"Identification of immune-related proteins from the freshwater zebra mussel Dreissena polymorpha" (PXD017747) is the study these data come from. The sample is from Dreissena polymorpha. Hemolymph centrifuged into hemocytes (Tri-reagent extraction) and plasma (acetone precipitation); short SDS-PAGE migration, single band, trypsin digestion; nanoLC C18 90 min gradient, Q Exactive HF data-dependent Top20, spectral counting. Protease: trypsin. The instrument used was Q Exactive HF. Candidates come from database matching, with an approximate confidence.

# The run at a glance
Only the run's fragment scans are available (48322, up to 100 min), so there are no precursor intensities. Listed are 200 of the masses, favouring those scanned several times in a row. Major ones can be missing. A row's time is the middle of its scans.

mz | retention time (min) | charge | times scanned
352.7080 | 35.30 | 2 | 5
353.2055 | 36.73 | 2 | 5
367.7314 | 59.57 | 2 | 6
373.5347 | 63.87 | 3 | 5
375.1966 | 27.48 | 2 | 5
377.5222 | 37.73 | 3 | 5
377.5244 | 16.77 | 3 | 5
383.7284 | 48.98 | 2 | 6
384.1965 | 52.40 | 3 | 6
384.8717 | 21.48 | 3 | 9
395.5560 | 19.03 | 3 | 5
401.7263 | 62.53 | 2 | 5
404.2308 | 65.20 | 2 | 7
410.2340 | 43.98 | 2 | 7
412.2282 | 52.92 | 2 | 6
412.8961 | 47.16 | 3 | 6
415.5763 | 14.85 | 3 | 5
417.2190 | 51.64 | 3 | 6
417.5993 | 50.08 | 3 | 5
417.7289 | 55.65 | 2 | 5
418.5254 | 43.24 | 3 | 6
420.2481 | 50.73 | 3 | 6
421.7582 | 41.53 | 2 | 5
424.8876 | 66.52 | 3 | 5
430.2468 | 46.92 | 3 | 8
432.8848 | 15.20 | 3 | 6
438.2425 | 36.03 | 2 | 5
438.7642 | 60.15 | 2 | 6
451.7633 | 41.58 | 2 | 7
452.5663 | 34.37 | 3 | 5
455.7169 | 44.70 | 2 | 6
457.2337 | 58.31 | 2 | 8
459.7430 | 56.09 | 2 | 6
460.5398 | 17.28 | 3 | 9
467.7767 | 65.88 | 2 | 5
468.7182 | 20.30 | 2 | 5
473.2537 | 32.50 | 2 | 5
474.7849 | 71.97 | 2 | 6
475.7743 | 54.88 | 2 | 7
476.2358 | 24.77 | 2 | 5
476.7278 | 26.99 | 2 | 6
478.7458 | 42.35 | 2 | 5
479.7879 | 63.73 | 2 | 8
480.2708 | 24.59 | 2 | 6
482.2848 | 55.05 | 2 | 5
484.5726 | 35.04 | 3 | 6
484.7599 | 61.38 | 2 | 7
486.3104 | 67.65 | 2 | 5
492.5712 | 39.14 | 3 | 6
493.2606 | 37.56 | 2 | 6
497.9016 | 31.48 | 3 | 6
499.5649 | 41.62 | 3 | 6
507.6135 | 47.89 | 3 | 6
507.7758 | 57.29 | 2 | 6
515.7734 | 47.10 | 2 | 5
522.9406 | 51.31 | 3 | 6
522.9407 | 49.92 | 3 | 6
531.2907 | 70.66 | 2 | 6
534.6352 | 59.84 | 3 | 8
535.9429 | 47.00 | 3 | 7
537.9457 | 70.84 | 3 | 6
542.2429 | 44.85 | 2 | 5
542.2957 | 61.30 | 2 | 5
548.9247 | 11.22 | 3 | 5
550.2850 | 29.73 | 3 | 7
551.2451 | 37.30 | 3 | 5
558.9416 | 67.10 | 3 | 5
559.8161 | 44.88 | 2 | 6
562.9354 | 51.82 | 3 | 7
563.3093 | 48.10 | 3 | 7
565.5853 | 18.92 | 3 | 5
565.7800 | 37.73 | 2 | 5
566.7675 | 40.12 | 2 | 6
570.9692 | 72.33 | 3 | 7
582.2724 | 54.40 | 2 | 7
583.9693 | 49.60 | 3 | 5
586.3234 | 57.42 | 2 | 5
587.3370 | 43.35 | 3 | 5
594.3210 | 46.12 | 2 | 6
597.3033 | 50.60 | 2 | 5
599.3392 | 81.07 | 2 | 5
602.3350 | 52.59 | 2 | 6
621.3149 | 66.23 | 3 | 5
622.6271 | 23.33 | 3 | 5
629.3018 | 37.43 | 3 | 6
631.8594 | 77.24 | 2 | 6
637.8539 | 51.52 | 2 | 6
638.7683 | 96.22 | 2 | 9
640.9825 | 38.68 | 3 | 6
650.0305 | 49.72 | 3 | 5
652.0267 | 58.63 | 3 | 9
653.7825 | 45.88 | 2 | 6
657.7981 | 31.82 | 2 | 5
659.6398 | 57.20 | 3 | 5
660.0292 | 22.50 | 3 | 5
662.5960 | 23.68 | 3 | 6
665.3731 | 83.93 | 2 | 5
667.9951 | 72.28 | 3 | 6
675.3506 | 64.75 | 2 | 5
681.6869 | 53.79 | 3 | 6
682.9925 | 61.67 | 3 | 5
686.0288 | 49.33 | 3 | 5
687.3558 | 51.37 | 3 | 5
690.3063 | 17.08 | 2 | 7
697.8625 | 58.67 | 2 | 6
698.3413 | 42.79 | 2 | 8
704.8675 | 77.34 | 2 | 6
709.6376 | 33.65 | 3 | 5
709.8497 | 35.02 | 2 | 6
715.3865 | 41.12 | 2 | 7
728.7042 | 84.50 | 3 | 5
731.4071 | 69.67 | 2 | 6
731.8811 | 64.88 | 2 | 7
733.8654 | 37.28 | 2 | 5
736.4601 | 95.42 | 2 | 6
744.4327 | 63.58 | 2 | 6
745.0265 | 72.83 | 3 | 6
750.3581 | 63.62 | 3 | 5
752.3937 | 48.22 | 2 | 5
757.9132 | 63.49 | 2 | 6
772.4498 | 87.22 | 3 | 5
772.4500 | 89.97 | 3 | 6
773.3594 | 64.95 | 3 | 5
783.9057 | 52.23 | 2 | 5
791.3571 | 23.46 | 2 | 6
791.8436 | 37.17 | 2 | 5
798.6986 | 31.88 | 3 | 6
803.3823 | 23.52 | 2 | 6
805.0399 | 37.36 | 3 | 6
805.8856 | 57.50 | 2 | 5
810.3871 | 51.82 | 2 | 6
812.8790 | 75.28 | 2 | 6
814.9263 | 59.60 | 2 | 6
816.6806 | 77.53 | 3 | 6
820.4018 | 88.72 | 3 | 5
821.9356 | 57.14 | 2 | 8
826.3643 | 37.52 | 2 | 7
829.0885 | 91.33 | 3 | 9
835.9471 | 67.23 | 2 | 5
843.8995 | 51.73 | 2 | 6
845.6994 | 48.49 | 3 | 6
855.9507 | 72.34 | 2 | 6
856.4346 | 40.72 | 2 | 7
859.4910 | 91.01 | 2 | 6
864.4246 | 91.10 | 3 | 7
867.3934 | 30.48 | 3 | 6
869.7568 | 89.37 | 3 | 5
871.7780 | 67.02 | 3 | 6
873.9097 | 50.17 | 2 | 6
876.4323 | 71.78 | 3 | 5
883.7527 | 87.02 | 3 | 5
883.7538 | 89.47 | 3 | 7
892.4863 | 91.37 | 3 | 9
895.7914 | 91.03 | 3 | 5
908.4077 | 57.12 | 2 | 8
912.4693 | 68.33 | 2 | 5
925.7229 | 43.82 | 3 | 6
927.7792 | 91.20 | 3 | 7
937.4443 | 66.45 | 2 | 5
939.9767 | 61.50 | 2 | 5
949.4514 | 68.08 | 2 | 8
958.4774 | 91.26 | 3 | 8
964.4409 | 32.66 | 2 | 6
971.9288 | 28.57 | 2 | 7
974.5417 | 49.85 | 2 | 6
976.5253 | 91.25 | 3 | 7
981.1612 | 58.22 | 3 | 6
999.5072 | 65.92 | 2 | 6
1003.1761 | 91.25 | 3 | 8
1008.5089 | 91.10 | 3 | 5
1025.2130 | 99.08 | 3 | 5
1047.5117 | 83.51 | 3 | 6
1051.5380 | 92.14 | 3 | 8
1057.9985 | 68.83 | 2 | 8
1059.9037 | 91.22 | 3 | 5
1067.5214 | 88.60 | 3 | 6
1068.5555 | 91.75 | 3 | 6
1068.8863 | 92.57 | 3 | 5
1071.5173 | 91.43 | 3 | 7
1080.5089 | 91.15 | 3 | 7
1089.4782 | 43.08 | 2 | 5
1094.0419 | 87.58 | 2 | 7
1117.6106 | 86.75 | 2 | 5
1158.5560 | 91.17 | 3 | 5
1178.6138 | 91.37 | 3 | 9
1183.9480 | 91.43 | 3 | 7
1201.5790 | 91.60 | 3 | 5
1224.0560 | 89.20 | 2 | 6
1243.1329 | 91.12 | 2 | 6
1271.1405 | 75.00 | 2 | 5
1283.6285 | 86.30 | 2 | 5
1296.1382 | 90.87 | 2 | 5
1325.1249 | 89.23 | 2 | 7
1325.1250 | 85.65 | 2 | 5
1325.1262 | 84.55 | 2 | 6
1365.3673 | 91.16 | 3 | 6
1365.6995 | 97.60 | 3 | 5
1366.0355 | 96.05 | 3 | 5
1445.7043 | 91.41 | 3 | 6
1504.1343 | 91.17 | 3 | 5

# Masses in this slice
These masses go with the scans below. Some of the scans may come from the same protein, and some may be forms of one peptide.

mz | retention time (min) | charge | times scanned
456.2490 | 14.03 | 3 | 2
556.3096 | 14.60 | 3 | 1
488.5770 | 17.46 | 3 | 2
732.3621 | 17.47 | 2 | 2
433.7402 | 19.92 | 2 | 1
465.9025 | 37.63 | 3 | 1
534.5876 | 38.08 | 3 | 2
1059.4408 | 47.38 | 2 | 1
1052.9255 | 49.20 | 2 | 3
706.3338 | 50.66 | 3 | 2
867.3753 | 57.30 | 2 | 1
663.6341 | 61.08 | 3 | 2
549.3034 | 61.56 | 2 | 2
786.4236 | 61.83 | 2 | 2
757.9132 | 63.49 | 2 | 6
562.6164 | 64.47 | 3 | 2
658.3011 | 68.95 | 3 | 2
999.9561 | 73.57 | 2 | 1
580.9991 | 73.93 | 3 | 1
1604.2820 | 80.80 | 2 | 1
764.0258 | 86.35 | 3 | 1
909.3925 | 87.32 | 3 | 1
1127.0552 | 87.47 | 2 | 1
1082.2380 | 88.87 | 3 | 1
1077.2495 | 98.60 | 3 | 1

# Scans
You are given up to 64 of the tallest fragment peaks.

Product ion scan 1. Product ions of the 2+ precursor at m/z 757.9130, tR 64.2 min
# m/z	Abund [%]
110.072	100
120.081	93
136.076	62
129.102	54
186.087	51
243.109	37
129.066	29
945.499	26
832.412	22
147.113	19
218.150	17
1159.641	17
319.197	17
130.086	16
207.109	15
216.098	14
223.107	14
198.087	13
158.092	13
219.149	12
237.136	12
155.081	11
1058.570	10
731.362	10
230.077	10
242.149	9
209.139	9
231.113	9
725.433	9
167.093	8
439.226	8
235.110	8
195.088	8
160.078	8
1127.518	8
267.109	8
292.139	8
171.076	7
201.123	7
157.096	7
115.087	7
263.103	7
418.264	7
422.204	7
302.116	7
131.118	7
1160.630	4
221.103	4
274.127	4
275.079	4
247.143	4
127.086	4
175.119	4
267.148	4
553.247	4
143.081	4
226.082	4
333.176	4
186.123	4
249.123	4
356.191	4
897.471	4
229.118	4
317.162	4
Peak annotations: [(147.113, "y1 +K"), (218.150, "y2 +A"), (333.176, "y3 +D"), (731.362, "y7"), (832.412, "y8 +T"), (945.499, "y9 +L"), (1159.641, "y11 +TI"), (186.087, "b2 +NA"), (243.109, "b3 +G"), (356.191, "b4 +L"), (129.102, "y1-H2O"), (130.086, "y1-NH3"), (201.123, "y2-NH3"), (226.082, "b3-NH3"), (439.226, "b5-H2O"), (158.092, "a2"), (242.149, "int. AGL")]
Proposed peptides:
- NAGLTILTNANVDAK (0.99)
Source protein: Uncharacterized protein (DPMN_187041, A0A9D4I8P9)

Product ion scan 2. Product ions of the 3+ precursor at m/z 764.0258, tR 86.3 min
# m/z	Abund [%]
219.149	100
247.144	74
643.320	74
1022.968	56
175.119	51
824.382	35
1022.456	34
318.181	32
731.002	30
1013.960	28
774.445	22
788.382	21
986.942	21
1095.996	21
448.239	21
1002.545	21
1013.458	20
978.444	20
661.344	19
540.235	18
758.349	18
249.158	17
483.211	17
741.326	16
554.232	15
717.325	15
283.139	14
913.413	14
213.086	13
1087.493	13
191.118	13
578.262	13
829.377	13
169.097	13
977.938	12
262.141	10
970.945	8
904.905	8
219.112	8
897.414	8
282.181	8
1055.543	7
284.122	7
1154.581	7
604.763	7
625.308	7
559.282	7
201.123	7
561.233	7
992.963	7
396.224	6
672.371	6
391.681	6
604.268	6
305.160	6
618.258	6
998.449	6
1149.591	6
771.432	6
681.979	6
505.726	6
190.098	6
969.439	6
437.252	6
Peak annotations: none made
Proposed peptides: unknown

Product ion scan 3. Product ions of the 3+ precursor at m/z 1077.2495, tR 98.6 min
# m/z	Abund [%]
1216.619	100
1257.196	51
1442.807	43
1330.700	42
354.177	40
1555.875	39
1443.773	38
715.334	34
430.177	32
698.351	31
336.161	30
Peak annotations: [(1216.619, "y10"), (1442.807, "y12 +LL"), (1555.875, "y13 +L"), (1257.196, "y22++"), (430.177, "b5"), (715.334, "b7 +WV")]
Proposed peptides:
- GPSGMWVGFNVIDKALLLLNNENILKEDK selected as M+2 (0.60)
Source protein: Uncharacterized protein (DPMN_187041, A0A9D4I8P9), if the peptide is right

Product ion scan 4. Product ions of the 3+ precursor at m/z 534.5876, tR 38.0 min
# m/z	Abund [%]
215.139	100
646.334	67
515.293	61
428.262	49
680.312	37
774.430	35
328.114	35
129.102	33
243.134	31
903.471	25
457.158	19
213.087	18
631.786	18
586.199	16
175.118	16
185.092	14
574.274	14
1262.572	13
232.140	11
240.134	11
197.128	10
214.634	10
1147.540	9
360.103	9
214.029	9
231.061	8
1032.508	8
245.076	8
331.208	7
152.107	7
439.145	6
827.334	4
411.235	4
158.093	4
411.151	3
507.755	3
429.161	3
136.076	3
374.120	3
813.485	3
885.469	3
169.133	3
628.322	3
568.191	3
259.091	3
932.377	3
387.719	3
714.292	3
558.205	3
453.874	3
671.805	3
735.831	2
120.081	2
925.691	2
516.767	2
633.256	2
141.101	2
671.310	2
Peak annotations: [(175.118, "y1 +R"), (232.140, "y2 +G"), (331.208, "y3 +V"), (428.262, "y4 +P"), (214.634, "y4++"), (515.293, "y5 +S"), (646.334, "y6 +M"), (774.430, "y7 +K"), (387.719, "y7++"), (903.471, "y8 +E"), (1032.508, "y9 +E"), (1147.540, "y10 +D"), (574.274, "y10++"), (1262.572, "y11 +D"), (631.786, "y11++"), (680.312, "y12++ +P"), (243.134, "b2 +LE"), (158.093, "y1-NH3"), (411.235, "y4-NH3"), (628.322, "y6-H2O"), (885.469, "y8-H2O"), (507.755, "y9-H2O++"), (671.310, "y12-H2O++"), (671.805, "y12-NH3++"), (735.831, "y13-H2O++"), (215.139, "a2"), (169.133, "int. PV-CO"), (185.092, "int. SP"), (197.128, "int. PV"), (213.087, "int. PD"), (231.061, "int. DD"), (245.076, "int. DE"), (259.091, "int. EE"), (328.114, "int. PDD"), (360.103, "int. DDE"), (374.120, "int. DEE"), (457.158, "int. EPDD"), (586.199, "int. PDDEE"), (714.292, "int. PDDEEK")]
Proposed peptides:
- LEPDDEEKMSPVGR (0.99)
Source protein: Uncharacterized protein (DPMN_187041, A0A9D4I8P9)

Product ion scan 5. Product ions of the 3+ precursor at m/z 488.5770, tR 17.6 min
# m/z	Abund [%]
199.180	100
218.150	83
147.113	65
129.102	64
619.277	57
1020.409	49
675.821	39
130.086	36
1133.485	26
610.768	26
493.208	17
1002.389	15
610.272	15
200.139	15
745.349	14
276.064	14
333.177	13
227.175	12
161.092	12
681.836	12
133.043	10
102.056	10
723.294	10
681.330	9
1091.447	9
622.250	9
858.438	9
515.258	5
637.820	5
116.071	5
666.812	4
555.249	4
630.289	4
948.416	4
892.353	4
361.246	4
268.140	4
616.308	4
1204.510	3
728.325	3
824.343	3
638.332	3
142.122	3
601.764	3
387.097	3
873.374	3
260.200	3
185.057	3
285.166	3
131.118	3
Peak annotations: [(147.113, "y1 +K"), (218.150, "y2 +A"), (333.177, "y3 +D"), (493.208, "y4 +C(+57.02)"), (622.250, "y5 +E"), (723.294, "y6 +T"), (824.343, "y7 +T"), (555.249, "y9++ +RE"), (619.277, "y10++ +Q"), (675.821, "y11++ +I"), (227.175, "b2 +LI"), (129.102, "y1-H2O"), (130.086, "y1-NH3"), (200.139, "y2-H2O"), (610.272, "y10-H2O++"), (610.768, "y10-NH3++"), (666.812, "y11-H2O++"), (199.180, "a2"), (276.064, "int. C(+57.02)D"), (285.166, "int. QR"), (515.258, "int. QRET"), (102.056, "Imm-E"), (133.043, "Imm-C(cam)")]
Proposed peptides:
- LIQRETTEC(+57.02)DAK (0.99)
Source protein: Uncharacterized protein (DPMN_187041, A0A9D4I8P9)

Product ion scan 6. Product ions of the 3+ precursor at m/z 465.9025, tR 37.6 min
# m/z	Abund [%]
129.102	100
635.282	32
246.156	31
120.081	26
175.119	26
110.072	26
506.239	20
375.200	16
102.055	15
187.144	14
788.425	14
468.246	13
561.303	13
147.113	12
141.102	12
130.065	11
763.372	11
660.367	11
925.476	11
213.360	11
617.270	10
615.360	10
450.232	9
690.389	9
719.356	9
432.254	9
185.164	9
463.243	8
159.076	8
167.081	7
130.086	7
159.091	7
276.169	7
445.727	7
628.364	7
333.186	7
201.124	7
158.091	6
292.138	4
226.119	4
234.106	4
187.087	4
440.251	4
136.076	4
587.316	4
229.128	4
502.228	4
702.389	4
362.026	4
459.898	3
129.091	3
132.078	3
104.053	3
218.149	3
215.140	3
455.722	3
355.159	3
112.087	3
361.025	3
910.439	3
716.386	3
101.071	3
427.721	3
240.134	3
Peak annotations: [(175.119, "y1 +R"), (246.156, "y2 +A"), (375.200, "y3 +E"), (506.239, "y4 +M"), (635.282, "y5 +E"), (763.372, "y6 +K"), (910.439, "y7 +F"), (455.722, "y7++"), (187.087, "b3++ +EDK"), (445.727, "b7++"), (158.091, "y1-NH3"), (229.128, "y2-NH3"), (617.270, "y5-H2O"), (355.159, "b3-H2O"), (468.246, "b4-H2O"), (102.055, "a1"), (459.898, "prec-H2O+++"), (104.053, "Imm-M"), (112.087, "Imm-R-NH3"), (120.081, "Imm-F")]
Proposed peptides:
- EDKIFKEMEAR (0.99)
Source protein: Uncharacterized protein (DPMN_187041, A0A9D4I8P9)

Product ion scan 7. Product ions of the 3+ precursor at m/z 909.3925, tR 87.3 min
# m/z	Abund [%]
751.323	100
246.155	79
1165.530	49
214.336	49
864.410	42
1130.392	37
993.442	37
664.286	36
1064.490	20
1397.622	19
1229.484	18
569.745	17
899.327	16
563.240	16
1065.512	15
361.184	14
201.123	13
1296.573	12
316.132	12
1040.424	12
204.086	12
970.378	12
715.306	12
Peak annotations: [(246.155, "y2 +AR"), (361.184, "y3 +D"), (563.240, "y5 +SD"), (664.286, "y6 +T"), (751.323, "y7 +S"), (864.410, "y8 +L"), (993.442, "y9 +E"), (1064.490, "y10 +A"), (1165.530, "y11 +T"), (1296.573, "y12 +M"), (1397.622, "y13 +T"), (899.327, "b7"), (970.378, "b8 +A"), (1130.392, "b9 +C(+57.02)"), (1229.484, "b10 +V"), (201.123, "int. VT"), (316.132, "int. PM(+15.99)A")]
Proposed peptides:
- C(+57.02)PM(+15.99)AFFEAC(+57.02)VVTMTAELSTSDDAR selected as M+1 (0.98)
Source protein: Uncharacterized protein (DPMN_187041, A0A9D4I8P9)

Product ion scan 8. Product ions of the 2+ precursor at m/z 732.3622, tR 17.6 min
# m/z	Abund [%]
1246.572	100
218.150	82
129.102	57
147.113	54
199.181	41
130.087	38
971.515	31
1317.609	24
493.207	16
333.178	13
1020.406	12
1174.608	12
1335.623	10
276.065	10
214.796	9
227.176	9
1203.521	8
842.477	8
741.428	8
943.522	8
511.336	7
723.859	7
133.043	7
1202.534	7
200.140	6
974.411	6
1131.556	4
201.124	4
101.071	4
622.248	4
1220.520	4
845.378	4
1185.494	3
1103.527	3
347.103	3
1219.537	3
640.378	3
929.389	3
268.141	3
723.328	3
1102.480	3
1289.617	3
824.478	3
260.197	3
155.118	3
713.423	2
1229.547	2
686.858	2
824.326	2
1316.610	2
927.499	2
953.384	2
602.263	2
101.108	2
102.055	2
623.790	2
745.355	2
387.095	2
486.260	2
The same neutral mass as scan 5, at another charge and at about the same time. The peaks in common include scan 5's b2, y1, y2, y3, y4 and y5.
Peak annotations: [(147.113, "y1 +K"), (218.150, "y2 +A"), (333.178, "y3 +D"), (493.207, "y4 +C(+57.02)"), (622.248, "y5 +E"), (953.384, "y8 +ETT"), (227.176, "b2 +LI"), (511.336, "b4 +QR"), (640.378, "b5 +E"), (741.428, "b6 +T"), (842.477, "b7 +T"), (971.515, "b8 +E"), (486.260, "b8++"), (1131.556, "b9 +C(+57.02)"), (1246.572, "b10 +D"), (623.790, "b10++"), (1317.609, "b11 +A"), (129.102, "y1-H2O"), (130.087, "y1-NH3"), (200.140, "y2-H2O"), (201.124, "y2-NH3"), (1219.537, "y10-H2O"), (1220.520, "y10-NH3"), (1229.547, "b10-NH3"), (199.181, "a2"), (943.522, "a8"), (1289.617, "a11"), (276.065, "int. C(+57.02)D"), (347.103, "int. C(+57.02)DA"), (101.071, "Imm-Q"), (101.108, "Imm-K"), (102.055, "Imm-E"), (133.043, "Imm-C(cam)")]
Proposed peptides:
- LIQRETTEC(+57.02)DAK (0.99)
Source protein: Uncharacterized protein (DPMN_187041, A0A9D4I8P9)

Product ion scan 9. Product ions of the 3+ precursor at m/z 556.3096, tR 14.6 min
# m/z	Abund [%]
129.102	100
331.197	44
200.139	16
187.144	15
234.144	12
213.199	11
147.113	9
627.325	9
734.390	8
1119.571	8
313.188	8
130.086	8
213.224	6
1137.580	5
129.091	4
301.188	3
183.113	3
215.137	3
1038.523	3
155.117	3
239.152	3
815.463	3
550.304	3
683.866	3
Peak annotations: [(147.113, "y1 +K"), (234.144, "y2 +S"), (331.197, "y3 +P"), (815.463, "y7"), (627.325, "y11++"), (683.866, "y12++ +L"), (734.390, "y13++ +T"), (200.139, "b2 +AK"), (301.188, "b3 +T"), (129.102, "y1-H2O"), (130.086, "y1-NH3"), (313.188, "y3-H2O"), (183.113, "b2-NH3"), (550.304, "prec-H2O+++"), (187.144, "int. TL-CO"), (215.137, "int. TL")]
Proposed peptides:
- AKTLAETHQEKVPSK (0.99)
Source protein: Uncharacterized protein (DPMN_187041, A0A9D4I8P9)

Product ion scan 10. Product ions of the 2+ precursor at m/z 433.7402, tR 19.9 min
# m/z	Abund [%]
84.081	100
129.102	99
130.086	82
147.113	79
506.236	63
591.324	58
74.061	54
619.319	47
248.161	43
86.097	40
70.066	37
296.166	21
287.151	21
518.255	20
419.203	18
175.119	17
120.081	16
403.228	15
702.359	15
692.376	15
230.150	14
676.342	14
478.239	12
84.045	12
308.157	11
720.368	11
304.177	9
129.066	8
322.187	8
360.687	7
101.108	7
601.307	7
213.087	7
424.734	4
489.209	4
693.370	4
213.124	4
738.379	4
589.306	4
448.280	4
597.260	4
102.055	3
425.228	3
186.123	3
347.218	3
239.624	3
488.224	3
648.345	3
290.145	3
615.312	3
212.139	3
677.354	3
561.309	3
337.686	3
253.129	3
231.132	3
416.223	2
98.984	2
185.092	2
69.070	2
Peak annotations: [(147.113, "y1 +K"), (248.161, "y2 +T"), (448.280, "y4 +SI"), (304.177, "b2 +FR"), (419.203, "b3 +D"), (506.236, "b4 +S"), (619.319, "b5 +I"), (720.368, "b6 +T"), (360.687, "b6++"), (129.102, "y1-H2O"), (130.086, "y1-NH3"), (230.150, "y2-H2O"), (231.132, "y2-NH3"), (287.151, "b2-NH3"), (488.224, "b4-H2O"), (489.209, "b4-NH3"), (601.307, "b5-H2O"), (702.359, "b6-H2O"), (478.239, "a4"), (591.324, "a5"), (692.376, "a6"), (424.734, "prec-H2O++"), (425.228, "prec-NH3++"), (74.061, "Imm-T"), (84.081, "Imm-K-NH3"), (86.097, "Imm-L/I"), (101.108, "Imm-K"), (120.081, "Imm-F")]
Proposed peptides:
- FRDSITK (0.95)
Source protein: Uncharacterized protein (DPMN_187041, A0A9D4I8P9)

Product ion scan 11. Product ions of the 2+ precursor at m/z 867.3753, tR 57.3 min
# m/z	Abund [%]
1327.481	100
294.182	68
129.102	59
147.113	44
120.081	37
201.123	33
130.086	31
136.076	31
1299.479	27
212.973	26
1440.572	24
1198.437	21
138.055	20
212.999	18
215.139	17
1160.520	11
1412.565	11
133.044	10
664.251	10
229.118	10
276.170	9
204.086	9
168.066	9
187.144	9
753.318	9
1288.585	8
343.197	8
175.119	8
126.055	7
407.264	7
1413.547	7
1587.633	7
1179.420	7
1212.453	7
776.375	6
Peak annotations: [(147.113, "y1 +K"), (294.182, "y2 +F"), (407.264, "y3 +I"), (1160.520, "y11"), (1288.585, "y13 +GA"), (753.318, "y15++ +GC(+57.02)"), (229.118, "b2 +DL"), (1198.437, "b13"), (1327.481, "b14 +E"), (1440.572, "b15 +I"), (1587.633, "b16 +F"), (129.102, "y1-H2O"), (130.086, "y1-NH3"), (276.170, "y2-H2O"), (201.123, "a2"), (1299.479, "a14"), (1412.565, "a15"), (120.081, "Imm-F"), (133.044, "Imm-C(cam)")]
Proposed peptides:
- DLGC(+57.02)GAGGGTNSEEIFK and a sodium ion in place of a proton (+21.982 Da), position not fixed by the fragments (0.40)
Source protein: Uncharacterized protein (DPMN_187041, A0A9D4I8P9), if the peptide is right

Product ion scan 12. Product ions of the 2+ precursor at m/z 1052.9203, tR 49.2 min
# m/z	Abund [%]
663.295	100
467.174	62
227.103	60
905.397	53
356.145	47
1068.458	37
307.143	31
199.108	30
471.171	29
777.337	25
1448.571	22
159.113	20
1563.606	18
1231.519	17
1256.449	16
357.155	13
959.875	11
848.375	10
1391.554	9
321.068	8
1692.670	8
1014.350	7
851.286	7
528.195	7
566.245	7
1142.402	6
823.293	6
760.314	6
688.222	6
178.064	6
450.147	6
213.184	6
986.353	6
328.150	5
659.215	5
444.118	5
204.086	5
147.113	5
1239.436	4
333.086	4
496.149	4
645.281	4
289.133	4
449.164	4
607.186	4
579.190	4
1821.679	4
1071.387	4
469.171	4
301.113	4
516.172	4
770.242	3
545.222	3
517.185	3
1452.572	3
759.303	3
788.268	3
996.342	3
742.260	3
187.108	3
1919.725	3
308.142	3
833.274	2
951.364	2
Peak annotations: [(147.113, "y1 +K"), (307.143, "y2 +C(+57.02)"), (467.174, "y3 +C(+57.02)"), (566.245, "y4 +V"), (663.295, "y5 +P"), (777.337, "y6 +N"), (848.375, "y7 +A"), (905.397, "y8 +G"), (1068.458, "y9 +Y"), (1231.519, "y10 +Y"), (1391.554, "y11 +C(+57.02)"), (1448.571, "y12 +G"), (1563.606, "y13 +N(+0.98)"), (1821.679, "y15 +EE"), (959.875, "y16++ +P"), (187.108, "b2 +SV"), (289.133, "y2-H2O"), (449.164, "y3-H2O"), (450.147, "y3-NH3"), (760.314, "y6-NH3"), (951.364, "y16-NH3++"), (159.113, "a2"), (199.108, "int. PE-CO"), (227.103, "int. PE"), (321.068, "int. C(+57.02)C(+57.02)"), (333.086, "int. N(+0.98)GC(+57.02)"), (356.145, "int. PEE"), (471.171, "int. PEEN(+0.98)"), (496.149, "int. N(+0.98)GC(+57.02)Y"), (528.195, "int. PEEN(+0.98)G"), (688.222, "int. PEEN(+0.98)GC(+57.02)")]
Proposed peptides:
- SVPEEN(+0.98)GC(+57.02)YYGANPVC(+57.02)C(+57.02)K (0.99)
Source protein: Uncharacterized protein (DPMN_187041, A0A9D4I8P9)

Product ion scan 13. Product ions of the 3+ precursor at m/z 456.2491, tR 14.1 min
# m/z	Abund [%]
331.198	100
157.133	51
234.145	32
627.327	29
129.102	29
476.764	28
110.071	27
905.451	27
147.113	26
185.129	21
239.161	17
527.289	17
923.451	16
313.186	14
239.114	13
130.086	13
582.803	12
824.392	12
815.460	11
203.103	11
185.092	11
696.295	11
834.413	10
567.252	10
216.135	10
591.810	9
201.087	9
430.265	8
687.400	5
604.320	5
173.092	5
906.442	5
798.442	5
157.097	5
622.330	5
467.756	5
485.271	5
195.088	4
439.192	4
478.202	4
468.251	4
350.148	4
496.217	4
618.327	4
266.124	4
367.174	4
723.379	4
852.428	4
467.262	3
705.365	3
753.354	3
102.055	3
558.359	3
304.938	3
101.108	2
Against scan 9, the neutral mass is about 300.18 Da lighter. Shared peaks include scan 9's y1, y2, y3, y7 and y11++.
Peak annotations: [(147.113, "y1 +K"), (234.145, "y2 +S"), (331.198, "y3 +P"), (430.265, "y4 +V"), (558.359, "y5 +K"), (687.400, "y6 +E"), (815.460, "y7 +Q"), (476.764, "y8++ +H"), (527.289, "y9++ +T"), (591.810, "y10++ +E"), (627.327, "y11++ +A"), (185.129, "b2 +LA"), (129.102, "y1-H2O"), (130.086, "y1-NH3"), (216.135, "y2-H2O"), (313.186, "y3-H2O"), (157.097, "y3-H2O++"), (798.442, "y7-NH3"), (467.756, "y8-H2O++"), (468.251, "y8-NH3++"), (582.803, "y10-H2O++"), (618.327, "y11-H2O++"), (157.133, "a2"), (173.092, "int. AE-CO"), (185.092, "int. PS"), (201.087, "int. AE"), (239.114, "int. TH"), (266.124, "int. HQ"), (367.174, "int. THQ"), (439.192, "int. AETH"), (485.271, "int. QEKV"), (496.217, "int. ETHQ"), (101.108, "Imm-K"), (102.055, "Imm-E"), (110.071, "Imm-H")]
Proposed peptides:
- LAETHQEKVPSK (0.99)
Source protein: Uncharacterized protein (DPMN_187041, A0A9D4I8P9)

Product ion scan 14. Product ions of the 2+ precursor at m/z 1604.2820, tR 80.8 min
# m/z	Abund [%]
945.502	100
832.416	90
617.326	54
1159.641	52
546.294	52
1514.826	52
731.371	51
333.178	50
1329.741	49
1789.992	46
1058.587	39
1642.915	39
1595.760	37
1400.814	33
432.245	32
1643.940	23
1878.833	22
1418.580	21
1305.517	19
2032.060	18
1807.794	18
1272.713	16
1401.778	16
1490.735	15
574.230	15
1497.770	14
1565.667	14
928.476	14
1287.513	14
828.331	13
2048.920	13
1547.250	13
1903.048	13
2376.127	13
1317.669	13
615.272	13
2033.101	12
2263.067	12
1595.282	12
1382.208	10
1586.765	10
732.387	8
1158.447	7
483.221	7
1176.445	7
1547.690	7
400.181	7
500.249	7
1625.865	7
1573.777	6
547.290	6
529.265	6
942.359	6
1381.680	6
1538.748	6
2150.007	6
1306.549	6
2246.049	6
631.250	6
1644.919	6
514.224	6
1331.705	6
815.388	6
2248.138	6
Compared with scan 1, this peptide measures about 1692.74 Da heavier. Shared peaks include that scan's y3, y7, y8, y9 and y11. Shifted by that mass: scan 1's b2 to 1878.833 (b19 here), b4 to 2048.920 (b21 here).
Peak annotations: [(333.178, "y3 +DAK"), (432.245, "y4 +V"), (546.294, "y5 +N"), (617.326, "y6 +A"), (731.371, "y7 +N"), (832.416, "y8 +T"), (945.502, "y9 +L"), (1058.587, "y10 +I"), (1159.641, "y11 +T"), (1272.713, "y12 +L"), (1329.741, "y13 +G"), (1514.826, "y15 +NA"), (1642.915, "y16 +K"), (1789.992, "y17 +F"), (1903.048, "y18 +I"), (2248.138, "y21 +SEE"), (1317.669, "y26++"), (1381.680, "y28++ +GA"), (574.230, "b6"), (631.250, "b7 +G"), (1176.445, "b13"), (1305.517, "b14 +E"), (1418.580, "b15 +I"), (1565.667, "b16 +F"), (1807.794, "b18 +KN"), (1878.833, "b19 +A"), (2048.920, "b21 +GL"), (2150.007, "b22 +T"), (2263.067, "b23 +I"), (2376.127, "b24 +L"), (529.265, "y5-NH3"), (815.388, "y8-NH3"), (928.476, "y9-NH3"), (1497.770, "y15-NH3"), (1625.865, "y16-NH3"), (828.331, "b10-H2O"), (942.359, "b11-H2O"), (1158.447, "b13-H2O"), (1287.513, "b14-H2O"), (2246.049, "b23-NH3"), (1595.282, "prec-H2O++"), (1595.760, "prec-NH3++"), (400.181, "int. ANVD")]
Proposed peptides:
- DLGC(+57.02)GAGGGTNSEEIFKNAGLTILTNANVDAK (0.99)
Source protein: Uncharacterized protein (DPMN_187041, A0A9D4I8P9)

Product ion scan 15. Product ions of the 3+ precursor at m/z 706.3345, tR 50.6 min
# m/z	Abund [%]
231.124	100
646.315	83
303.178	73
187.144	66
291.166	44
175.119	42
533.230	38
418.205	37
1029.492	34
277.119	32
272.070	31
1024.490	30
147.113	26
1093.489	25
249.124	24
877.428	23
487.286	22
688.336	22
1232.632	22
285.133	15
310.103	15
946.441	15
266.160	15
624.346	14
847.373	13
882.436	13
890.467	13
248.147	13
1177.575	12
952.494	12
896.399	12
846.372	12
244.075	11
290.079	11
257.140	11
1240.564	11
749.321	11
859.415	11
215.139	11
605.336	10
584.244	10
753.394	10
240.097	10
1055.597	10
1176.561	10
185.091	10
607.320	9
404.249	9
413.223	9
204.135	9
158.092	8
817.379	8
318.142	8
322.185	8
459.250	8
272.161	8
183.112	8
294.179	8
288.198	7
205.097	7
Peak annotations: [(147.113, "y1 +K"), (204.135, "y2 +G"), (291.166, "y3 +S"), (404.249, "y4 +I"), (688.336, "y6 +HM(+15.99)"), (817.379, "y7 +E"), (946.441, "y8 +E"), (1093.489, "y9 +F"), (1240.564, "y10 +F"), (266.160, "b2 +KH"), (413.223, "b3 +F"), (877.428, "b7"), (1024.490, "b8 +F"), (487.286, "y5-CH4SO"), (624.346, "y6-CH4SO"), (1029.492, "y9-CH4SO"), (1176.561, "y10-CH4SO"), (248.147, "b2-H2O"), (859.415, "b7-H2O")]
Proposed peptides:
- KHFETSFFFEEHM(+15.99)ISGK (0.99)
Source protein: Uncharacterized protein (DPMN_187041, A0A9D4I8P9)

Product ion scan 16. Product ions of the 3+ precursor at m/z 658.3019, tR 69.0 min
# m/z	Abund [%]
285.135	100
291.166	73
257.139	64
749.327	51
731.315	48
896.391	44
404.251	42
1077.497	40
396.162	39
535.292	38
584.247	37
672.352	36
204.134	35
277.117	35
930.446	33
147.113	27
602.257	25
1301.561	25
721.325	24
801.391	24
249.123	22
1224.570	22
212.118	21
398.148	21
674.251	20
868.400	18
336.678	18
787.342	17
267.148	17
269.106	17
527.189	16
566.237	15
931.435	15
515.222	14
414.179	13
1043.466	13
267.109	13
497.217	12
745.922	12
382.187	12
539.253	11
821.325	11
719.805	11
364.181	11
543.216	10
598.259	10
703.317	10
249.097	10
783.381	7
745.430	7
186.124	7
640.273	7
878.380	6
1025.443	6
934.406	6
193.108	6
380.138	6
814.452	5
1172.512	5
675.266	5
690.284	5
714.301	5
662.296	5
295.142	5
Against scan 15, the neutral mass is about 144.10 Da lighter. The peaks in common include scan 15's y1, y2, y3 and y4.
Peak annotations: [(147.113, "y1 +K"), (204.134, "y2 +G"), (291.166, "y3 +S"), (404.251, "y4 +I"), (535.292, "y5 +M"), (672.352, "y6 +H"), (336.678, "y6++"), (801.391, "y7 +E"), (930.446, "y8 +E"), (1077.497, "y9 +F"), (539.253, "y9++"), (1224.570, "y10 +F"), (285.135, "b2 +HF"), (414.179, "b3 +E"), (515.222, "b4 +T"), (602.257, "b5 +S"), (749.327, "b6 +F"), (896.391, "b7 +F"), (1043.466, "b8 +F"), (1172.512, "b9 +E"), (1301.561, "b10 +E"), (719.805, "b11++ +H"), (186.124, "y2-H2O"), (783.381, "y7-H2O"), (721.325, "y12-NH3++"), (396.162, "b3-H2O"), (497.217, "b4-H2O"), (584.247, "b5-H2O"), (731.315, "b6-H2O"), (878.380, "b7-H2O"), (1025.443, "b8-H2O"), (257.139, "a2"), (868.400, "a7"), (249.097, "int. EH-H2O"), (249.123, "int. FE-CO"), (267.109, "int. EH"), (267.148, "int. FF-CO"), (269.106, "int. HM"), (277.117, "int. FE"), (295.142, "int. FF"), (380.138, "int. EHM-H2O"), (382.187, "int. HMI"), (398.148, "int. EHM"), (527.189, "int. EEHM"), (543.216, "int. FEEH")]
Proposed peptides:
- HFETSFFFEEHMISGK (0.99)
Source protein: Uncharacterized protein (DPMN_187041, A0A9D4I8P9)

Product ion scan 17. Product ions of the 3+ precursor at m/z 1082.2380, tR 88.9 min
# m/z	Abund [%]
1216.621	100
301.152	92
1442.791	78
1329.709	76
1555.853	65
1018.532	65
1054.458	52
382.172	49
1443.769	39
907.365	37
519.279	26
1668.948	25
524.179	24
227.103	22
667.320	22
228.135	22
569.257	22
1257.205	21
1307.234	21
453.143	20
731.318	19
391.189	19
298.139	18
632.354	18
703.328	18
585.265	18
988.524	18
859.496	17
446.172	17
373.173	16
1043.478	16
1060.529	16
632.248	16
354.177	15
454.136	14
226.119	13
Peak annotations: [(391.189, "y3 +EDK"), (519.279, "y4 +K"), (632.354, "y5 +L"), (859.496, "y7 +NI"), (988.524, "y8 +E"), (1216.621, "y10 +NN"), (1329.709, "y11 +L"), (1442.791, "y12 +L"), (1555.853, "y13 +L"), (1668.948, "y14 +L"), (1307.234, "y23++"), (446.172, "b5"), (632.248, "b6 +W"), (731.318, "b7 +V"), (373.173, "y3-H2O"), (382.172, "b5-CH4SO"), (667.320, "b7-CH4SO"), (703.328, "a7"), (228.135, "int. LN")]
Proposed peptides:
- GPSGM(+15.99)WVGFN(+0.98)VIDKALLLLNNENILKEDK (0.45)
- GPSGM(+15.99)WVGFNVIDKALLLLNNENILKEDK selected as M+1 (0.45)
Source protein: Uncharacterized protein (DPMN_187041, A0A9D4I8P9)

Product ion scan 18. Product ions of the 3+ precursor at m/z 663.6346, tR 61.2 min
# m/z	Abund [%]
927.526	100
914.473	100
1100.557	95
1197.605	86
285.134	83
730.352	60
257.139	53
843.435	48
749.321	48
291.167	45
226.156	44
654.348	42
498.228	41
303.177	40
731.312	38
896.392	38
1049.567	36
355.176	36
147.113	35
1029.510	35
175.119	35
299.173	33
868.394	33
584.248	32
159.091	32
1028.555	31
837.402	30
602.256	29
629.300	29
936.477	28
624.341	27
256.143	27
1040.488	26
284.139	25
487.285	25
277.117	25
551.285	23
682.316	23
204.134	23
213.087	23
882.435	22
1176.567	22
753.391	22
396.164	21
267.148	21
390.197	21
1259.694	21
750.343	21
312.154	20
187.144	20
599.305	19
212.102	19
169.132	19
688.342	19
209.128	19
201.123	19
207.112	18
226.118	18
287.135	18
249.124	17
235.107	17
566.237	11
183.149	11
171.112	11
Against scan 16, the neutral mass is about 16.00 Da heavier. The peaks in common include that scan's b2, b5, b6, b7, y1, y2 and y3. Shifted by that mass: scan 16's y5 to 551.285, y6 to 688.342.
Peak annotations: [(147.113, "y1 +K"), (204.134, "y2 +G"), (291.167, "y3 +S"), (551.285, "y5 +M(+15.99)I"), (688.342, "y6 +H"), (285.134, "b2 +HF"), (602.256, "b5 +ETS"), (749.321, "b6 +F"), (896.392, "b7 +F"), (487.285, "y5-CH4SO"), (624.341, "y6-CH4SO"), (753.391, "y7-CH4SO"), (882.435, "y8-CH4SO"), (1176.567, "y10-CH4SO"), (396.164, "b3-H2O"), (584.248, "b5-H2O"), (731.312, "b6-H2O"), (257.139, "a2"), (868.394, "a7")]
Proposed peptides:
- HFETSFFFEEHM(+15.99)ISGK (0.99)
Source protein: Uncharacterized protein (DPMN_187041, A0A9D4I8P9)

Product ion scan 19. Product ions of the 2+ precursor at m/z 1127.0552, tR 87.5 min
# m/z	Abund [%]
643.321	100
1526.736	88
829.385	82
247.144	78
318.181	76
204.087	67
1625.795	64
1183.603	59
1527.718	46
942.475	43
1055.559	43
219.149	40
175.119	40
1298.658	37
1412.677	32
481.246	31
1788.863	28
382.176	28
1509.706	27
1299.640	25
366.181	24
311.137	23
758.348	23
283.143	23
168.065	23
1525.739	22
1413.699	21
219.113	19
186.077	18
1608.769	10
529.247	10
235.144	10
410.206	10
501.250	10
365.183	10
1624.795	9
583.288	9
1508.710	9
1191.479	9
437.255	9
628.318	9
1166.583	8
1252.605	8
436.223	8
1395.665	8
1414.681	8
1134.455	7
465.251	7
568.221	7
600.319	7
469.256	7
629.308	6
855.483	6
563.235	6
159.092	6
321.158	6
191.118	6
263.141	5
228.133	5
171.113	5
Peak annotations: [(175.119, "y1 +R"), (469.256, "y3 +FF"), (643.321, "y5 +SS"), (758.348, "y6 +D"), (829.385, "y7 +A"), (942.475, "y8 +I"), (1055.559, "y9 +L"), (1183.603, "y10 +Q"), (1298.658, "y11 +N(+0.98)"), (1412.677, "y12 +N"), (1526.736, "y13 +N"), (1625.795, "y14 +V"), (1788.863, "y15 +Y"), (247.144, "b2 +VF"), (318.181, "b3 +A"), (465.251, "b4 +F"), (628.318, "b5 +Y"), (1166.583, "y10-NH3"), (1395.665, "y12-NH3"), (1508.710, "y13-H2O"), (1509.706, "y13-NH3"), (1608.769, "y14-NH3"), (219.149, "a2"), (437.255, "a4"), (600.319, "a5"), (191.118, "int. FA-CO"), (219.113, "int. FA"), (235.144, "int. YV-CO"), (263.141, "int. YV"), (283.143, "int. FY-CO"), (311.137, "int. FY"), (366.181, "int. FAF"), (382.176, "int. AFY"), (410.206, "int. FYV"), (481.246, "int. AFYV"), (529.247, "int. FAFY")]
Proposed peptides:
- VFAFYVNNN(+0.98)QLIADSSFFR (0.95)
Source protein: Uncharacterized protein (DPMN_187041, A0A9D4I8P9)

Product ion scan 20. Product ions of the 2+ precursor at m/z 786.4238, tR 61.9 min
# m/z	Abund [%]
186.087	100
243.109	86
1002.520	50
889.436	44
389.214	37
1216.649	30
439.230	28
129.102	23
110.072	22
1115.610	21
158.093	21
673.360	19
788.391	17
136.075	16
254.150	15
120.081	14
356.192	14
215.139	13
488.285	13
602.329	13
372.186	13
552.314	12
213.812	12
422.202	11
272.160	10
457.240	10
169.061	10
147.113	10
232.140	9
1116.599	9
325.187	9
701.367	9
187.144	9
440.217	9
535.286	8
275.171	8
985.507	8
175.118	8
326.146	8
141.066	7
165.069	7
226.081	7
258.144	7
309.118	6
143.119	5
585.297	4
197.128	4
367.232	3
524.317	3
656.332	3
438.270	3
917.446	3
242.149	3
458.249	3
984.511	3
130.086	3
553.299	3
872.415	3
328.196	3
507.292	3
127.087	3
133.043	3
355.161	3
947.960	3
Peak annotations: none made
Proposed peptides: no reliable match

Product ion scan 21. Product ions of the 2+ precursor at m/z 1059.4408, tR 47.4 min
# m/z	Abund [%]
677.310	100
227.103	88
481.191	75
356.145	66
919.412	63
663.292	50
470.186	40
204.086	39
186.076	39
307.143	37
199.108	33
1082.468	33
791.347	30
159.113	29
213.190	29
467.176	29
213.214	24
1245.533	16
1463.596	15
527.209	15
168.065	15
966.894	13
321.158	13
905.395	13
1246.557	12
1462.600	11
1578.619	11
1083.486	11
Peak annotations: [(307.143, "y2 +C(+57.02)K"), (481.191, "y3 +C(+71.04)"), (677.310, "y5 +PV"), (791.347, "y6 +N"), (919.412, "y8 +GA"), (1082.468, "y9 +Y"), (1245.533, "y10 +Y"), (1462.600, "y12 +GC(+57.02)"), (159.113, "a2"), (199.108, "int. PE-CO"), (227.103, "int. PE"), (356.145, "int. PEE"), (470.186, "int. PEEN"), (527.209, "int. PEENG"), (1463.596, "y12 isotope")]
Proposed peptides:
- SVPEENGC(+57.02)YYGANPVC(+71.04)C(+57.02)K (0.40)
Source protein: Uncharacterized protein (DPMN_187041, A0A9D4I8P9), if the peptide is right

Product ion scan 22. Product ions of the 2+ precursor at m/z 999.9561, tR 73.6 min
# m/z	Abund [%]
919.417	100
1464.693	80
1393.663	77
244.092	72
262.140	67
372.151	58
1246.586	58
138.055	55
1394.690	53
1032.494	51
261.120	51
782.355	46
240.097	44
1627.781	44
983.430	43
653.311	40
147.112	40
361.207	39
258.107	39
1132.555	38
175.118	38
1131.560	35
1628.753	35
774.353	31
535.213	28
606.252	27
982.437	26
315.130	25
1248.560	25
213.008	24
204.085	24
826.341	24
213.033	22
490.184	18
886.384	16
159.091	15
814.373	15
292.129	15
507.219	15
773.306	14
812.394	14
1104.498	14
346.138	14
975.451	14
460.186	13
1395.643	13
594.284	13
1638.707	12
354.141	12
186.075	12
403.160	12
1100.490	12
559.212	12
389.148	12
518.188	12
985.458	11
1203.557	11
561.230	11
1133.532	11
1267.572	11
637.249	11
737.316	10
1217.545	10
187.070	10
Peak annotations: [(147.112, "y1 +K"), (262.140, "y2 +D"), (361.207, "y3 +V"), (653.311, "y5 +YE"), (782.355, "y6 +E"), (919.417, "y7 +H"), (1032.494, "y8 +I"), (1131.560, "y9 +V"), (1246.586, "y10 +D"), (1393.663, "y11 +F"), (1464.693, "y12 +A"), (1627.781, "y13 +Y"), (814.373, "y13++"), (244.092, "b3 +GGE"), (372.151, "b4 +Q"), (535.213, "b5 +Y"), (606.252, "b6 +A"), (1217.545, "b11"), (1638.707, "b14 +EYE"), (354.141, "b4-H2O"), (518.188, "b5-NH3"), (507.219, "a5"), (187.070, "int. GE"), (240.097, "int. EQ-H2O"), (258.107, "int. EQ"), (292.129, "int. QY"), (315.130, "int. GEQ"), (559.212, "int. HEYE"), (1132.555, "y9 isotope")]
Proposed peptides:
- GGEQYAFDVIHEYEVDK (0.99)
Source protein: Uncharacterized protein (DPMN_187041, A0A9D4I8P9)

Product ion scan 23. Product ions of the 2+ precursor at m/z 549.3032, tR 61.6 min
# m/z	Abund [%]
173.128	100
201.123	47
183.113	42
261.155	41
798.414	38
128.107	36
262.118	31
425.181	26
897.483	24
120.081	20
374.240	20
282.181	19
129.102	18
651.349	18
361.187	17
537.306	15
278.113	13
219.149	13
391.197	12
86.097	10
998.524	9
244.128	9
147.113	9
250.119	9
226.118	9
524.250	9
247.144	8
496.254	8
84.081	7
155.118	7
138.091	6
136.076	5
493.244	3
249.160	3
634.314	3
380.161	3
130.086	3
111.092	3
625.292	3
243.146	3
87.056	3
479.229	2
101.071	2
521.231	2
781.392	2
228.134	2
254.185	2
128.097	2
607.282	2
Peak annotations: [(147.113, "y1 +K"), (261.155, "y2 +N"), (374.240, "y3 +I"), (537.306, "y4 +Y"), (651.349, "y5 +N"), (798.414, "y6 +F"), (897.483, "y7 +V"), (998.524, "y8 +T"), (201.123, "b2 +VT"), (129.102, "y1-H2O"), (130.086, "y1-NH3"), (243.146, "y2-H2O"), (244.128, "y2-NH3"), (634.314, "y5-NH3"), (781.392, "y6-NH3"), (391.197, "y6-NH3++"), (183.113, "b2-H2O"), (282.181, "b3-H2O"), (173.128, "a2"), (219.149, "int. VF-CO"), (228.134, "int. IN"), (247.144, "int. VF"), (250.119, "int. NY-CO"), (262.118, "int. FN"), (278.113, "int. NY"), (361.187, "int. VFN"), (425.181, "int. FNY"), (524.250, "int. VFNY"), (84.081, "Imm-K-NH3"), (86.097, "Imm-L/I"), (87.056, "Imm-N"), (120.081, "Imm-F"), (136.076, "Imm-Y")]
Proposed peptides:
- VTVFNYINK (0.99)
Source protein: Uncharacterized protein (DPMN_187041, A0A9D4I8P9)

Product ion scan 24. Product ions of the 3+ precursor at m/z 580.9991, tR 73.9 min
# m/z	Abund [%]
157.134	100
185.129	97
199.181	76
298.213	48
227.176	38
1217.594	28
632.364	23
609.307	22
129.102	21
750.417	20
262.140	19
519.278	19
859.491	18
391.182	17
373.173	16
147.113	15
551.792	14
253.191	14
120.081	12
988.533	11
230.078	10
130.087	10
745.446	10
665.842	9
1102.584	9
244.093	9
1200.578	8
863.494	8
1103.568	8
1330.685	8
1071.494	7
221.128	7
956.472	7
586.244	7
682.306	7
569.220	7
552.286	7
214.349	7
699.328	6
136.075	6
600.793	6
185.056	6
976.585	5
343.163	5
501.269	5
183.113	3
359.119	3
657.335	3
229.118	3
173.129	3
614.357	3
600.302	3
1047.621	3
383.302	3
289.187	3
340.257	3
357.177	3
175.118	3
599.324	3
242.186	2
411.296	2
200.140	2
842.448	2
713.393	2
Peak annotations: [(147.113, "y1 +K"), (262.140, "y2 +D"), (391.182, "y3 +E"), (519.278, "y4 +K"), (632.364, "y5 +L"), (745.446, "y6 +I"), (859.491, "y7 +N"), (988.533, "y8 +E"), (1102.584, "y9 +N"), (551.792, "y9++"), (1217.594, "y10 +N(+0.98)"), (609.307, "y10++"), (1330.685, "y11 +L"), (665.842, "y11++"), (185.129, "b2 +AL"), (298.213, "b3 +L"), (411.296, "b4 +L"), (129.102, "y1-H2O"), (130.087, "y1-NH3"), (373.173, "y3-H2O"), (501.269, "y4-H2O"), (614.357, "y5-H2O"), (1200.578, "y10-NH3"), (600.302, "y10-H2O++"), (600.793, "y10-NH3++"), (657.335, "y11-NH3++"), (157.134, "a2"), (383.302, "a4"), (199.181, "int. LL-CO"), (227.176, "int. LL"), (229.118, "int. LN(+0.98)"), (230.078, "int. N(+0.98)N"), (242.186, "int. LK"), (244.093, "int. NE"), (340.257, "int. LLL"), (343.163, "int. LN(+0.98)N"), (357.177, "int. ENI"), (359.119, "int. N(+0.98)NE")]
Proposed peptides:
- ALLLLN(+0.98)NENILKEDK (0.60)
- ALLLLNN(+0.98)ENILKEDK (0.40)
Source protein: Uncharacterized protein (DPMN_187041, A0A9D4I8P9)

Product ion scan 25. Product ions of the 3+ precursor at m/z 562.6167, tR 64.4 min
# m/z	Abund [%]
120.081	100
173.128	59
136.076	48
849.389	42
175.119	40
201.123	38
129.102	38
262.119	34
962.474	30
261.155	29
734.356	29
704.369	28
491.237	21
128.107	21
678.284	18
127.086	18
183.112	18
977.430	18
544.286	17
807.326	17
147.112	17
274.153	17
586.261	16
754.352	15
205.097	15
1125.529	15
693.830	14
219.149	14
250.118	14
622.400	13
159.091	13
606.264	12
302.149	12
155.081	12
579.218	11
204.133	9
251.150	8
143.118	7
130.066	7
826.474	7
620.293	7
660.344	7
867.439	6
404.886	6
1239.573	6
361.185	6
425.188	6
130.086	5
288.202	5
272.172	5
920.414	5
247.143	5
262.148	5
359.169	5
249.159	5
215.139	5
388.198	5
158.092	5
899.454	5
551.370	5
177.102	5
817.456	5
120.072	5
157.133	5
Compared with scan 23, the neutral mass is about 588.24 Da heavier. Recurring here: scan 23's b2. Shifted by that mass: scan 23's y2 to 849.389 (y7 here), y3 to 962.474 (y8 here), y4 to 1125.529 (y9 here), y5 to 1239.573 (y10 here).
Peak annotations: [(175.119, "y1 +R"), (491.237, "y4 +MNA"), (606.264, "y5 +D"), (734.356, "y6 +K"), (849.389, "y7 +N(+0.98)"), (962.474, "y8 +I"), (1125.529, "y9 +Y"), (1239.573, "y10 +N"), (620.293, "y10++"), (693.830, "y11++ +F"), (201.123, "b2 +VT"), (158.092, "y1-NH3"), (359.169, "y6-NH3++"), (183.112, "b2-H2O"), (544.286, "b5-NH3"), (173.128, "a2"), (219.149, "int. VF-CO"), (247.143, "int. VF"), (262.119, "int. FN"), (361.185, "int. VFN"), (120.081, "Imm-F"), (136.076, "Imm-Y")]
Proposed peptides:
- VTVFNYIN(+0.98)KDMNAR (0.99)
Source protein: Uncharacterized protein (DPMN_187041, A0A9D4I8P9)

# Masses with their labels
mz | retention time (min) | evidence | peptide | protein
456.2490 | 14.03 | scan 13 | LAETHQEKVPSK | Uncharacterized protein (A0A9D4I8P9)
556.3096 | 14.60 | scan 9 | AKTLAETHQEKVPSK | Uncharacterized protein (A0A9D4I8P9)
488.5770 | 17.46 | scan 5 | LIQRETTEC(+57.02)DAK | Uncharacterized protein (A0A9D4I8P9)
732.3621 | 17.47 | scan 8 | LIQRETTEC(+57.02)DAK | Uncharacterized protein (A0A9D4I8P9)
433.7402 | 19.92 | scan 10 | FRDSITK | Uncharacterized protein (A0A9D4I8P9)
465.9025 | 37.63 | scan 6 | EDKIFKEMEAR | Uncharacterized protein (A0A9D4I8P9)
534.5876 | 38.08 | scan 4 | LEPDDEEKMSPVGR | Uncharacterized protein (A0A9D4I8P9)
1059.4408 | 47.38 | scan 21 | SVPEENGC(+57.02)YYGANPVC(+71.04)C(+57.02)K (only a guess) | Uncharacterized protein (A0A9D4I8P9), if the peptide is right
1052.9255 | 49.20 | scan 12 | SVPEEN(+0.98)GC(+57.02)YYGANPVC(+57.02)C(+57.02)K | Uncharacterized protein (A0A9D4I8P9)
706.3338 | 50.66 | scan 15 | KHFETSFFFEEHM(+15.99)ISGK | Uncharacterized protein (A0A9D4I8P9)
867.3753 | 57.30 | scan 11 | DLGC(+57.02)GAGGGTNSEEIFK, carrying a sodium ion in place of a proton (+21.982 Da) at an undetermined site (only a guess) | Uncharacterized protein (A0A9D4I8P9), if the peptide is right
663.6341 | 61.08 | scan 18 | HFETSFFFEEHM(+15.99)ISGK | Uncharacterized protein (A0A9D4I8P9)
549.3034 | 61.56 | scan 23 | VTVFNYINK | Uncharacterized protein (A0A9D4I8P9)
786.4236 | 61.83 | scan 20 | not assigned | -
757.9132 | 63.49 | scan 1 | NAGLTILTNANVDAK | Uncharacterized protein (A0A9D4I8P9)
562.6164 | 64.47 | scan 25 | VTVFNYIN(+0.98)KDMNAR | Uncharacterized protein (A0A9D4I8P9)
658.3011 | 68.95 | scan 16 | HFETSFFFEEHMISGK | Uncharacterized protein (A0A9D4I8P9)
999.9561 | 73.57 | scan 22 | GGEQYAFDVIHEYEVDK | Uncharacterized protein (A0A9D4I8P9)
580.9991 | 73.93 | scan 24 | ALLLLN(+0.98)NENILKEDK (site uncertain) | Uncharacterized protein (A0A9D4I8P9)
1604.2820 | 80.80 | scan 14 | DLGC(+57.02)GAGGGTNSEEIFKNAGLTILTNANVDAK | Uncharacterized protein (A0A9D4I8P9)
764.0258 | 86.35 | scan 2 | not assigned | -
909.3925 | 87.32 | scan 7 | C(+57.02)PM(+15.99)AFFEAC(+57.02)VVTMTAELSTSDDAR selected as M+1 | Uncharacterized protein (A0A9D4I8P9)
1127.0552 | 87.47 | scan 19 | VFAFYVNNN(+0.98)QLIADSSFFR | Uncharacterized protein (A0A9D4I8P9)
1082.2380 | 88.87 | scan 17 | GPSGM(+15.99)WVGFN(+0.98)VIDKALLLLNNENILKEDK (uncertain) | Uncharacterized protein (A0A9D4I8P9)
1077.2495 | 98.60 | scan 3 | GPSGMWVGFNVIDKALLLLNNENILKEDK selected as M+2 (uncertain) | Uncharacterized protein (A0A9D4I8P9), if the peptide is right

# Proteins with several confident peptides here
- Scans 1, 4, 5, 6, 7, 8, 9, 10, 12, 13, 14, 15, 16, 17, 18, 19, 22, 23, 24 and 25: 18 peptides of Uncharacterized protein (DPMN_187041, A0A9D4I8P9). These scans cover residues 504-536, 566-646, 652-686, 707-745, 774-790, 798-804 and 852-865 of its 896 residues. Scans 3, 11 and 21 may belong here too.